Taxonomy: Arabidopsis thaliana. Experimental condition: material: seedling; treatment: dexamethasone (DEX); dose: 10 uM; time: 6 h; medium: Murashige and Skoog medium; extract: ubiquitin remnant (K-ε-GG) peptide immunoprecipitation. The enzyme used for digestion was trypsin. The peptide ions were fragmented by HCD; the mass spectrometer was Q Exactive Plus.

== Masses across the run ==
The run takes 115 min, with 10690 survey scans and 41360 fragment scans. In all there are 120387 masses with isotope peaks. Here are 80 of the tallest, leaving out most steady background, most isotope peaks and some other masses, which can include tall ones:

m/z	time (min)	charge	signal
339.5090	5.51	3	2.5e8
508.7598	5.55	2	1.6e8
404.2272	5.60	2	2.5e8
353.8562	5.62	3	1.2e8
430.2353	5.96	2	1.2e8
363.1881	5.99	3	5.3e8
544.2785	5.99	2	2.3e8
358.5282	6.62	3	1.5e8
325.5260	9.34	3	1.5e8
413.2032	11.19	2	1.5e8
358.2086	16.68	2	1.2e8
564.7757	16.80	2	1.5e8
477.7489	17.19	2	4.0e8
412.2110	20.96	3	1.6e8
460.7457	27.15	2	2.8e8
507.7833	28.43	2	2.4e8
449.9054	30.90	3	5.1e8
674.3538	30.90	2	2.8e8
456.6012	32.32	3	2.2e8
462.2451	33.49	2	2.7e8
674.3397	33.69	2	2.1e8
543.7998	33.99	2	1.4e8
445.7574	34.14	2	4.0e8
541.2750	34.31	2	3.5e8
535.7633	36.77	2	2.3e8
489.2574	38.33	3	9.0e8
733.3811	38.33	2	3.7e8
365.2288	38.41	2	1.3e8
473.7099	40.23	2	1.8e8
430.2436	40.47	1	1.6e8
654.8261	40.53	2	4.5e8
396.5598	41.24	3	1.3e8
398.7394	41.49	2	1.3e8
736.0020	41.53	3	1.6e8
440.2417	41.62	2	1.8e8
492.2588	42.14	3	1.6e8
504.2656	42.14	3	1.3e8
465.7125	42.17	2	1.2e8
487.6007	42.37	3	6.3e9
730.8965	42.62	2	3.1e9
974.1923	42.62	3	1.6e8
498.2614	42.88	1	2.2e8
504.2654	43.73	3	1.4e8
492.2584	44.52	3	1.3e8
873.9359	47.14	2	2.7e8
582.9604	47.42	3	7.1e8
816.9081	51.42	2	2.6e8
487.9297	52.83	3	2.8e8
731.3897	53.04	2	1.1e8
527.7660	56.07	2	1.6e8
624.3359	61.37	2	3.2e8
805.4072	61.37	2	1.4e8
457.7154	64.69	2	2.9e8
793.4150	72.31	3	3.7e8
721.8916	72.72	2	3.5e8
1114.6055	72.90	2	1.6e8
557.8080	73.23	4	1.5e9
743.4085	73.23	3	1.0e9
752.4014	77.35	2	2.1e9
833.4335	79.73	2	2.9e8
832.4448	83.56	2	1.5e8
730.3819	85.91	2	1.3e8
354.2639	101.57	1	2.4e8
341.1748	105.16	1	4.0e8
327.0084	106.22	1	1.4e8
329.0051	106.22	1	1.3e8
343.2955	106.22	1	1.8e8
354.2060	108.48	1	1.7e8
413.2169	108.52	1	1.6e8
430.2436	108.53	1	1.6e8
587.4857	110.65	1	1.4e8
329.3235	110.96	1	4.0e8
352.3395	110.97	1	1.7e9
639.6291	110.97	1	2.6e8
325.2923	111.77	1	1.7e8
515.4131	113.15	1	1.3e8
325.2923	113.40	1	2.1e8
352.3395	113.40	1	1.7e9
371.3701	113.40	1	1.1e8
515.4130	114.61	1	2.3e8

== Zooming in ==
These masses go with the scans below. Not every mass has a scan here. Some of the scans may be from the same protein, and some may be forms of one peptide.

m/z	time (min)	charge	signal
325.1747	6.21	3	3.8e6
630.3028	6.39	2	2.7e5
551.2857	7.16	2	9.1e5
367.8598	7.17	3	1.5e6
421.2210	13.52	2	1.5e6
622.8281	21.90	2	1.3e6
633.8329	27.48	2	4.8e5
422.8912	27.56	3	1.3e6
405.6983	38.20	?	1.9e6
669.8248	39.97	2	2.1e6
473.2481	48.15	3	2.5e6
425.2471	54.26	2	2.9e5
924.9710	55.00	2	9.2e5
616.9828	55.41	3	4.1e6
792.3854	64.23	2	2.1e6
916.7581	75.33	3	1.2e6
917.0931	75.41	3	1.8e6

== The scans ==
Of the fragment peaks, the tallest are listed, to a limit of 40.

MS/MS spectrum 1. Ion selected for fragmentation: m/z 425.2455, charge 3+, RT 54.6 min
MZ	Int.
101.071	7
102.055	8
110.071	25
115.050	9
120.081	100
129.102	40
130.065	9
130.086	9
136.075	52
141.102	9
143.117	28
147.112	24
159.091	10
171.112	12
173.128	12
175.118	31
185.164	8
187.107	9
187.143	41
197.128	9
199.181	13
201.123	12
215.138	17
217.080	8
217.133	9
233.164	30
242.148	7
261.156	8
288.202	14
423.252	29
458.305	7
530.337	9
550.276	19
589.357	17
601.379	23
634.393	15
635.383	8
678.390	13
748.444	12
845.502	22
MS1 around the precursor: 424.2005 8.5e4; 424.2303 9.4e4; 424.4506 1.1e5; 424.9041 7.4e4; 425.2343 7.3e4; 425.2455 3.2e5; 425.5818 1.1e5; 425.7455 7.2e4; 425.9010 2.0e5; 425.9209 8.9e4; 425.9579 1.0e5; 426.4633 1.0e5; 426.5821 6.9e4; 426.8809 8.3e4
Peak assignments:
y1 +R 175.118
y2 +L 288.202
y3 +K[GG] 530.337
y4 +A 601.379
y5 +F 748.444
y6 +P 845.502
y6++ 423.252
b2 +LT 215.138
b2-H2O 197.128
a2 187.143
int(TD) 217.080
immonium F 120.081
Possible sequences:
  LTDVPFAK[GG]LR, high, 95%
Protein: 18S rRNA aminocarboxypropyltransferase (At5g10070, F4KFG2)

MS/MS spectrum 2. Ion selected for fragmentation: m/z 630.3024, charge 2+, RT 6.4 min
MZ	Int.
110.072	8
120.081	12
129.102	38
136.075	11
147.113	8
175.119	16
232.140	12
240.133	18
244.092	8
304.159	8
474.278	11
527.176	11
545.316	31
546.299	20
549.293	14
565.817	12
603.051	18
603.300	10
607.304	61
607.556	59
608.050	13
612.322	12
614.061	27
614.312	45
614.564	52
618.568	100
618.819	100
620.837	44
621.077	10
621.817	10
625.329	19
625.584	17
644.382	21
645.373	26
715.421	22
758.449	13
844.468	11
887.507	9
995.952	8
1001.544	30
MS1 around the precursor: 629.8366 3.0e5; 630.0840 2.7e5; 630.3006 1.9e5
Peak assignments:
y1 +R 175.119
y2 +G 232.140
y3 +K[GG] 474.278
y4 +A 545.316
y5 +V 644.382
y6 +A 715.421
y7 +E 844.468
b5-H2O 527.176
Possible sequences:
  EDGNEAVAK[GG]GR, high, 90%
Protein: 12-oxophytodienoate reductase 2 (OPR2, Q8GYB8)

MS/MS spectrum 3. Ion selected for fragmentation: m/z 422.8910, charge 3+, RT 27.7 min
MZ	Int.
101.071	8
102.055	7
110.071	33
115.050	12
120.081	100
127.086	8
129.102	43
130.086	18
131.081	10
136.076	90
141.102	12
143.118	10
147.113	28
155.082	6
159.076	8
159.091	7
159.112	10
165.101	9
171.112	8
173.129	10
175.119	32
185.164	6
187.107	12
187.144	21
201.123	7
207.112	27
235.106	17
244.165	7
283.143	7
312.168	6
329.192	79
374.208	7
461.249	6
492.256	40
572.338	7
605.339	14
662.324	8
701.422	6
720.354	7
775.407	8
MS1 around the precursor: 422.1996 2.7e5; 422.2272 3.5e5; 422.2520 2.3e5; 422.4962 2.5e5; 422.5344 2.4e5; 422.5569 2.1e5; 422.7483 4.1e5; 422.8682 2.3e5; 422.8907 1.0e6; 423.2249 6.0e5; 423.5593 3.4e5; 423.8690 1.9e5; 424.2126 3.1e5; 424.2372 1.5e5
Peak assignments:
y1 +R 175.119
y3 +PG 329.192
y3++ 165.101
y4 +Y 492.256
y5 +I 605.339
b2 +FS 235.106
b5 +GQK[GG] 662.324
b6 +I 775.407
y3-NH3 312.168
a2 207.112
int(PG-CO) 127.086
int(PG) 155.082
int(IYP) 374.208
immonium Q 101.071
immonium F 120.081
immonium Y 136.076
Possible sequences:
  FSGQK[GG]IYPGR, very high, 99%
Protein: Large ribosomal subunit protein eL24z (RPL24A, Q42347) (or a close relative)

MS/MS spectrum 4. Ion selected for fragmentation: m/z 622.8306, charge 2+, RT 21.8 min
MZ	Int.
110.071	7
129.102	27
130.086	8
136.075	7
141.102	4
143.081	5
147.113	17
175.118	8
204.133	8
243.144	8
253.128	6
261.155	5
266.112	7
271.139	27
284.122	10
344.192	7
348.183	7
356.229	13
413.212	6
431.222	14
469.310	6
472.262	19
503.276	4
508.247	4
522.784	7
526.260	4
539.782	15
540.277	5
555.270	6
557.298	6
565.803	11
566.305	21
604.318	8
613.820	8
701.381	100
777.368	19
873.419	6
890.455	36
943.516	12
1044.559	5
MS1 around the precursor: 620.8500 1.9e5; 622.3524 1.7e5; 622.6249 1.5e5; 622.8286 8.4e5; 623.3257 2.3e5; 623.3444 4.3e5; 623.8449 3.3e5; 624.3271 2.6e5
Peak assignments:
y1 +K 147.113
y4 +DQI 503.276
y5 +T 604.318
y6 +P 701.381
y7 +K[GG] 943.516
y7++ 472.262
y8 +T 1044.559
y8++ 522.784
y9++ +S 566.305
y1-H2O 129.102
y1-NH3 130.086
y9-H2O++ 557.298
b3-H2O 284.122
b4-H2O 526.260
parent-H2O++ 613.820
int(TK[GG]) 344.192
int(STK[GG]-H2O) 413.212
int(STK[GG]) 431.222
Possible sequences:
  [Acetyl]-ASTK[GG]PTDQIK, very high, 99%
Protein: Probable calcium-binding protein CML16 (CML16, Q9LI84)

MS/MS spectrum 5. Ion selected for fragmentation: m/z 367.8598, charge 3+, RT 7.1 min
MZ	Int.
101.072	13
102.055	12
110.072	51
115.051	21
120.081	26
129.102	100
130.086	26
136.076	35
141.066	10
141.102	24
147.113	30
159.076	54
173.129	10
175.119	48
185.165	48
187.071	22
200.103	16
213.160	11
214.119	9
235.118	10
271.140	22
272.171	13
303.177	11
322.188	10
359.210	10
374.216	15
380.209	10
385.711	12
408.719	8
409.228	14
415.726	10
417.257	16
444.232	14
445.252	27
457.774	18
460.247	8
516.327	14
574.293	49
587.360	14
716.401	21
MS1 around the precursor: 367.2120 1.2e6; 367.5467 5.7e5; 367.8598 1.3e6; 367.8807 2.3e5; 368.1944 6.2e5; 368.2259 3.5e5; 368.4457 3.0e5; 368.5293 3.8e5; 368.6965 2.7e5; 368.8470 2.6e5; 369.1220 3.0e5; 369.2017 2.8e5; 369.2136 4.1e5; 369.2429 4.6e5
Peak assignments:
y1 +R 175.119
y2 +K[GG] 417.257
y3 +V 516.327
y4 +A 587.360
y5 +E 716.401
b2 +DA 187.071
a2 159.076
int(AAQ) 271.140
immonium Q 101.072
immonium E 102.055
Possible sequences:
  DAAQEAVK[GG]R, very high, 99%
Protein: Large ribosomal subunit protein eL24z (RPL24A, Q42347) (or a close relative)

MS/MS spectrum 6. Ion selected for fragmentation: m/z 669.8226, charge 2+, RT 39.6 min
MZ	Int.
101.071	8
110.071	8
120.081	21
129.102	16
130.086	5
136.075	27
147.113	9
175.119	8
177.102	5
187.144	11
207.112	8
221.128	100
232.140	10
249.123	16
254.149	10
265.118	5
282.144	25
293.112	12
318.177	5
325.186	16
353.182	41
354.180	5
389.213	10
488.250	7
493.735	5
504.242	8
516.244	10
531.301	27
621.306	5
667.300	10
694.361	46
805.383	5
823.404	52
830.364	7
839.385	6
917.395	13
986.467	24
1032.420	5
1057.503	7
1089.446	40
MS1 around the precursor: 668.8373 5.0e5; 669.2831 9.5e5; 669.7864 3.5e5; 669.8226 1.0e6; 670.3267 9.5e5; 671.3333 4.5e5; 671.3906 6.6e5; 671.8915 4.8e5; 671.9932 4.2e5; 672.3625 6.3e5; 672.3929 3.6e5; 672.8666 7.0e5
Peak assignments:
y1 +R 175.119
y2 +G 232.140
y4 +GK[GG] 531.301
y5 +Y 694.361
y6 +E 823.404
y7 +Y 986.467
y7++ 493.735
y8 +A 1057.503
b3 +[Gln->pyro-Glu]-QGI 282.144
b4 +A 353.182
b5 +Y 516.244
b3-NH3 265.118
a3 254.149
a4 325.186
a5 488.250
int(YE) 293.112
immonium Q 101.071
immonium Y 136.075
Possible sequences:
  [Gln->pyro-Glu]-QGIAYEYGK[GG]GR, very high, 99%
Protein: Trifunctional UDP-glucose 4,6-dehydratase/UDP-4-keto-6-deoxy-D-glucose 3,5-epimerase/UDP-4-keto-L-rhamnose-reductase RHM1 (RHM1, Q9SYM5)

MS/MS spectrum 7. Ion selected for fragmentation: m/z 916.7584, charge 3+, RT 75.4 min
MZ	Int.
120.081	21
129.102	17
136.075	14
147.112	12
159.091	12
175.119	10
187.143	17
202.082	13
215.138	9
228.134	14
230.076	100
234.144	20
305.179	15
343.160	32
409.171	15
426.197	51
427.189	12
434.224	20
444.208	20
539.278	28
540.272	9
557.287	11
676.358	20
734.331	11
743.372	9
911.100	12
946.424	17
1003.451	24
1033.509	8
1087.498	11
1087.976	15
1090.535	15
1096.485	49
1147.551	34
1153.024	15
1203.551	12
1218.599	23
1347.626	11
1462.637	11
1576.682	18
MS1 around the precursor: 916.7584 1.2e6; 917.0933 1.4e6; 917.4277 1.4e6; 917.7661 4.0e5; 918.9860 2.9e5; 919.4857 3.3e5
Peak assignments:
y1 +K 147.112
y2 +S 234.144
y3 +A 305.179
y4 +E 434.224
y5 +K[GG] 676.358
y8 +DEI 1033.509
y9 +G 1090.535
y10 +G 1147.551
y11 +A 1218.599
y12 +E 1347.626
y13 +D 1462.637
y14 +N 1576.682
y17++ +SDI 946.424
y18++ +N 1003.451
y19++ +W 1096.485
y20++ +L 1153.024
y21++ +T 1203.551
b2 +DN 230.076
b3 +L 343.160
b4 +T 444.208
b5 +L 557.287
b6 +W 743.372
y1-H2O 129.102
y19-NH3++ 1087.976
b4-H2O 426.197
b5-H2O 539.278
b5-NH3 540.272
a2 202.082
int(LT-CO) 187.143
int(LT) 215.138
int(NL) 228.134
immonium W 159.091
Possible sequences:
  DNLTLWNSDINDEAGGDEIK[GG]EASK, very high, 99%
Protein: 14-3-3-like protein GF14 nu (GRF7, Q96300)

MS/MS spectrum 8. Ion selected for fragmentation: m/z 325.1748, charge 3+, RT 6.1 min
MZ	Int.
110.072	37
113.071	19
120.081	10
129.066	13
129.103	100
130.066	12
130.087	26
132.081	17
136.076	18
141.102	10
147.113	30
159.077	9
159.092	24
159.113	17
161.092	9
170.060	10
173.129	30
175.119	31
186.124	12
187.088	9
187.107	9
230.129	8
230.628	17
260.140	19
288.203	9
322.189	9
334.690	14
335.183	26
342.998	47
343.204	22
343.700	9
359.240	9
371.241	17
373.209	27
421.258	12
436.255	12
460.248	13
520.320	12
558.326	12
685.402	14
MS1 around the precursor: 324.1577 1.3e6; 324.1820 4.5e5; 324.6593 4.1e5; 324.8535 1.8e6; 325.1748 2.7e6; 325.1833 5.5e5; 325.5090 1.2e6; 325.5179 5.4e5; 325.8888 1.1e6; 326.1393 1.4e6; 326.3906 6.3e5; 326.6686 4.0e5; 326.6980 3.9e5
Peak assignments:
y1 +K 147.113
y3 +PE 373.209
y3++ 187.107
y5 +GK 558.326
y6++ +Q 343.700
y1-H2O 129.103
y1-NH3 130.087
y6-H2O++ 334.690
y6-NH3++ 335.183
a2 260.140
immonium W 159.092
Possible sequences:
  TWQGKPEK, high, 95%
Protein: Fructose-bisphosphate aldolase 3, chloroplastic (FBA3, Q9ZU52)

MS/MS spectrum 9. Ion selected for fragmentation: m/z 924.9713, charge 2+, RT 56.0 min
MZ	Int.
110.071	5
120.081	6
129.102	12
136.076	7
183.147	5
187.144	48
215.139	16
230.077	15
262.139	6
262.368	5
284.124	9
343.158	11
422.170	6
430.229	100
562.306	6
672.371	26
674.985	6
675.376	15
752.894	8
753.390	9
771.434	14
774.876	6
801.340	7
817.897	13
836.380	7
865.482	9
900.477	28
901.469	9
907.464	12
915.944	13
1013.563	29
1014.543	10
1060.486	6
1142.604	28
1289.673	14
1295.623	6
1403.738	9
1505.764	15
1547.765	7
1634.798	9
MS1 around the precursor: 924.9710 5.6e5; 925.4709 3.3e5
Peak assignments:
y2 +DK 262.139
y4 +PA 430.229
y5 +K[GG] 672.371
y6 +V 771.434
y7 +E 900.477
y8 +I 1013.563
y9 +E 1142.604
y10 +F 1289.673
y13 +GSN 1547.765
y14 +S 1634.798
y14++ 817.897
b2 +TL 215.139
b8 836.380
y1-H2O 129.102
b10-H2O 1060.486
a2 187.144
int(PAD) 284.124
immonium F 120.081
Possible sequences:
  TLSGSNFEIEVK[GG]PADK, very high, 99%
Protein: Ubiquitin receptor RAD23d (RAD23D, Q84L30)

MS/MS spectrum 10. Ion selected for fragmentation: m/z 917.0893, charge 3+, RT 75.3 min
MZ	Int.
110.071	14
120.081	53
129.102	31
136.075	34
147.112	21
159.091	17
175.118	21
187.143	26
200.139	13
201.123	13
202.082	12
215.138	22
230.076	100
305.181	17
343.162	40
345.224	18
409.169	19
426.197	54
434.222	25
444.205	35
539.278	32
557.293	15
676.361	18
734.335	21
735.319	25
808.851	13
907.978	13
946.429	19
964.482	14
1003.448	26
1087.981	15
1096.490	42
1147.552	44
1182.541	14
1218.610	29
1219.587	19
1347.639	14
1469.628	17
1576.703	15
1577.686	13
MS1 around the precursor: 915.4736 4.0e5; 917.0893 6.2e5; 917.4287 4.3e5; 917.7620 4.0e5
Peak assignments:
y1 +K 147.112
y3 +AS 305.181
y4 +E 434.222
y5 +K[GG] 676.361
y10 1147.552
y12 +EA 1347.639
y14 +ND 1576.703
y17++ +SDI 946.429
y18++ +N 1003.448
y19++ +W 1096.490
b2 +DN 230.076
b3 +L 343.162
b4 +T 444.205
b5 +L 557.293
y1-H2O 129.102
y19-NH3++ 1087.981
b4-H2O 426.197
b5-H2O 539.278
a2 202.082
int(LT-CO) 187.143
int(LT) 215.138
immonium W 159.091
Possible sequences:
  DNLTLWNSDINDEAGGDEIK[GG]EASK picked at isotope +1, high, 95%
Protein: 14-3-3-like protein GF14 nu (GRF7, Q96300)

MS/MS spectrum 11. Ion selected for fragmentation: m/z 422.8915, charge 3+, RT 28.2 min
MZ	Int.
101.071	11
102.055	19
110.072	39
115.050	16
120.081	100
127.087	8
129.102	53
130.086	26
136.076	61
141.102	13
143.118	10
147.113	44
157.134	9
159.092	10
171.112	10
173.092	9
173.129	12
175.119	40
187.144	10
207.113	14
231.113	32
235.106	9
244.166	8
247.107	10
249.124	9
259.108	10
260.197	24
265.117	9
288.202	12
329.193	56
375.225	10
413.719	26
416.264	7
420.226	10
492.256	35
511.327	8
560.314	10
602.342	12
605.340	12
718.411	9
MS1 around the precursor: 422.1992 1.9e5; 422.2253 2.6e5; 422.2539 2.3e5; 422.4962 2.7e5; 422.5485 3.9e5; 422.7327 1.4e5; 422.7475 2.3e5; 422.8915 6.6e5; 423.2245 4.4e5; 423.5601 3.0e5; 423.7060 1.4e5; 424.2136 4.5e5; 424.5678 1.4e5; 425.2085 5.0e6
Same precursor as scan 3. Recurring here: that scan's b2, y1, y3, y4 and y5.
Peak assignments:
y1 +R 175.119
y3 +PG 329.193
y4 +Y 492.256
y5 +I 605.340
b2 +FS 235.106
a2 207.113
immonium Q 101.071
immonium F 120.081
immonium Y 136.076
Possible sequences:
  FSGQK[GG]IYPGR, very high, 99%
Protein: Large ribosomal subunit protein eL24z (RPL24A, Q42347) (or a close relative)

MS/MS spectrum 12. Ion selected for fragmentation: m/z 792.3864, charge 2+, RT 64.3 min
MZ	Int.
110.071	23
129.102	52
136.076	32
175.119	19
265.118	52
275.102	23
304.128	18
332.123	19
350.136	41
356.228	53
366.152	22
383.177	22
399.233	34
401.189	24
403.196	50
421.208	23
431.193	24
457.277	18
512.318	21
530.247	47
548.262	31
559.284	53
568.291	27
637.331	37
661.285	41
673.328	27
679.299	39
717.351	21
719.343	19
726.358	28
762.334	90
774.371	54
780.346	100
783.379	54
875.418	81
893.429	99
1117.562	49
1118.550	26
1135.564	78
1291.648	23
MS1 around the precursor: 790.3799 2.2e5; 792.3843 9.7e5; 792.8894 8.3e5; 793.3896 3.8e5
Peak assignments: no assignments
Possible sequences: unknown

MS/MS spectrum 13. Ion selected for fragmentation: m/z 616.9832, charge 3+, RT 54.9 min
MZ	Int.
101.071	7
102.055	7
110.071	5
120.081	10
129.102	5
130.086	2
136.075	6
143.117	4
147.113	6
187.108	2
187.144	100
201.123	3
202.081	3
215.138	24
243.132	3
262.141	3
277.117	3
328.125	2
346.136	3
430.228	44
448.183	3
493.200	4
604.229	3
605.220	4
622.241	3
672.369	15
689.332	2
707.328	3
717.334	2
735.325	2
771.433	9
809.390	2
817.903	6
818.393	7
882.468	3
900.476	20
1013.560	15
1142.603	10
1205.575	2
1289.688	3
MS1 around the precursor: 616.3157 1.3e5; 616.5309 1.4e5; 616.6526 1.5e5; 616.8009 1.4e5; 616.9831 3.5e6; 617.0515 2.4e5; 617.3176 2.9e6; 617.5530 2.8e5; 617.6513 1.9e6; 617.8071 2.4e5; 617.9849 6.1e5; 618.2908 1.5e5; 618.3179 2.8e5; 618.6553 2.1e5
The same neutral mass as scan 9, at another charge. Recurring here: that scan's y2, y4, y5, y6, y7, y8, y9 and y14++.
Peak assignments:
y1 +K 147.113
y2 +D 262.141
y4 +PA 430.228
y5 +K[GG] 672.369
y6 +V 771.433
y7 +E 900.476
y8 +I 1013.560
y9 +E 1142.603
y14++ 817.903
b2 +TL 215.138
b7 707.328
y1-H2O 129.102
y1-NH3 130.086
y7-H2O 882.468
y14-NH3++ 809.390
a2 187.144
int(LS) 201.123
int(SN) 202.081
int(EI) 243.132
int(FE) 277.117
int(SGSN) 346.136
immonium E 102.055
immonium F 120.081
Possible sequences:
  TLSGSNFEIEVK[GG]PADK, very high, 99%
Protein: Ubiquitin receptor RAD23d (RAD23D, Q84L30)

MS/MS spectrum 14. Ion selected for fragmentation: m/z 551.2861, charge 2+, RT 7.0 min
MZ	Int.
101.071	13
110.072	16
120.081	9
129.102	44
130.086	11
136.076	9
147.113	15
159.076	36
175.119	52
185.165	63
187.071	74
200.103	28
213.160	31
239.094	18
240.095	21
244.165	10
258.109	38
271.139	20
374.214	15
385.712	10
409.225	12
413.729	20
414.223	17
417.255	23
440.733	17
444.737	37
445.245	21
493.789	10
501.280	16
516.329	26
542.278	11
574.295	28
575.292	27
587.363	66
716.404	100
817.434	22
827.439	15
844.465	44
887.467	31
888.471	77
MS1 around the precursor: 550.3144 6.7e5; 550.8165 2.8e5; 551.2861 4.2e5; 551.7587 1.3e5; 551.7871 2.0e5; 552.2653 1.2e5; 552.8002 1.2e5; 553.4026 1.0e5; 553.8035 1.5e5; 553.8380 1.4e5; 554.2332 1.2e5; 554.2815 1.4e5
Same neutral mass as scan 5, in a different charge state and at about the same time. Recurring here: scan 5's b2, y1, y2, y3, y4 and y5.
Peak assignments:
y1 +R 175.119
y2 +K[GG] 417.255
y3 +V 516.329
y4 +A 587.363
y5 +E 716.404
y6 +Q 844.465
b2 +DA 187.071
b3 +A 258.109
y6-NH3 827.439
y6-H2O++ 413.729
y6-NH3++ 414.223
b3-H2O 240.095
a2 159.076
parent-H2O++ 542.278
int(AQ) 200.103
int(AAQ) 271.139
immonium Q 101.071
Possible sequences:
  DAAQEAVK[GG]R, very high, 99%
Protein: Large ribosomal subunit protein eL24z (RPL24A, Q42347) (or a close relative)

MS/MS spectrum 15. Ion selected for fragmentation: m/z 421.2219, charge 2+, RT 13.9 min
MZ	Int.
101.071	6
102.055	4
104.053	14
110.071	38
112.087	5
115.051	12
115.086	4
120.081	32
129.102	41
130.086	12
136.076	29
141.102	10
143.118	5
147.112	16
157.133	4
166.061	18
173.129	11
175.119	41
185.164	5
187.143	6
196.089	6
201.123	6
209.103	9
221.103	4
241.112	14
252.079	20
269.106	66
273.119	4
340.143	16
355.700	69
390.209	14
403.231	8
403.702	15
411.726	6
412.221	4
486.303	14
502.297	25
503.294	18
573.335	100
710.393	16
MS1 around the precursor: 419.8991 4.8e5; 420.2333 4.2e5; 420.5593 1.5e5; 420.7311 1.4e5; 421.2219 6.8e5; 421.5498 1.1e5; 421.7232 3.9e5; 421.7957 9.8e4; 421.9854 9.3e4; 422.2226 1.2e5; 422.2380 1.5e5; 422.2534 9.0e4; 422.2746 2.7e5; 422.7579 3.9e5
Peak assignments: no assignments
Possible sequences: no reliable match

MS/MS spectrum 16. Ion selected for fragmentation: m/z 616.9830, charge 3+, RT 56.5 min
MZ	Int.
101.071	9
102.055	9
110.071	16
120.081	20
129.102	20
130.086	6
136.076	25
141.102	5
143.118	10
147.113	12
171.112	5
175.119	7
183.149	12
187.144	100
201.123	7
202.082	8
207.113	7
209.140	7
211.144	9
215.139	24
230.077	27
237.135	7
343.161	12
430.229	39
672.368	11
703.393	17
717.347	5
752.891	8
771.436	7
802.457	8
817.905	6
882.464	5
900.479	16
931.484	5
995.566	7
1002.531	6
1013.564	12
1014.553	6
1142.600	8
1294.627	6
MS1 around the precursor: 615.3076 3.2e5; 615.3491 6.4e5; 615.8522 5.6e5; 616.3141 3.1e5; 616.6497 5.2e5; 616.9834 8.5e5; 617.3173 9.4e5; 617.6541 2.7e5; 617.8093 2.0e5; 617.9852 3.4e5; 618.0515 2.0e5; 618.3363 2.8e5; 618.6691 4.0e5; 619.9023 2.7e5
The same precursor as scan 13, but 2 min later. The peaks in common include that scan's y1, y4, y5, y6, y7, y8, y9 and y14++.
Peak assignments:
y1 +K 147.113
y4 +PAD 430.229
y5 +K[GG] 672.368
y6 +V 771.436
y7 +E 900.479
y8 +I 1013.564
y9 +E 1142.600
y14++ 817.905
b2 +TL 215.139
y1-H2O 129.102
y1-NH3 130.086
y7-H2O 882.464
a2 187.144
int(LS) 201.123
int(SN) 202.082
immonium E 102.055
immonium F 120.081
Possible sequences:
  TLSGSNFEIEVK[GG]PADK, very high, 99%
Protein: Ubiquitin receptor RAD23d (RAD23D, Q84L30)

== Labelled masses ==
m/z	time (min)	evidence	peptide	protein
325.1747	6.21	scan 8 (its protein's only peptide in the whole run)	TWQGKPEK	FBA3 (rests on one peptide)
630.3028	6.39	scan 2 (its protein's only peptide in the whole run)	EDGNEAVAK[GG]GR	OPR2 (rests on one peptide)
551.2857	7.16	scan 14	DAAQEAVK[GG]R	RPL24A (or a close relative)
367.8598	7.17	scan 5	DAAQEAVK[GG]R	RPL24A (or a close relative)
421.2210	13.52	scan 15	unknown	-
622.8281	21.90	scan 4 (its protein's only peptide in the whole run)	[Acetyl]-ASTK[GG]PTDQIK	CML16 (rests on one peptide)
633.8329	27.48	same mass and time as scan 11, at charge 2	FSGQK[GG]IYPGR	RPL24A (or a close relative)
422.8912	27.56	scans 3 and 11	FSGQK[GG]IYPGR	RPL24A (or a close relative)
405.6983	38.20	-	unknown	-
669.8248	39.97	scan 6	[Gln->pyro-Glu]-QGIAYEYGK[GG]GR	RHM1
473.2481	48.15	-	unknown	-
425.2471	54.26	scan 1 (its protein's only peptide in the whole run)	LTDVPFAK[GG]LR	18S rRNA aminocarboxypropyltransferase (F4KFG2) (rests on one peptide)
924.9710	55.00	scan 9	TLSGSNFEIEVK[GG]PADK	RAD23D
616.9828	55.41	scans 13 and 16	TLSGSNFEIEVK[GG]PADK	RAD23D
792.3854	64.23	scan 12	unknown	-
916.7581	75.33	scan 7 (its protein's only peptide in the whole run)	DNLTLWNSDINDEAGGDEIK[GG]EASK	GRF7 (rests on one peptide)
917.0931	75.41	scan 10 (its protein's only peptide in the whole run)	DNLTLWNSDINDEAGGDEIK[GG]EASK picked at isotope +1	GRF7 (rests on one peptide)

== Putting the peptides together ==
- Scans 3, 5, 11 and 14: 2 peptides of Large ribosomal subunit protein eL24z (RPL24A, Q42347). These scans cover residues 10-19 and 64-72 of its 164 residues. Each could also come from a close relative.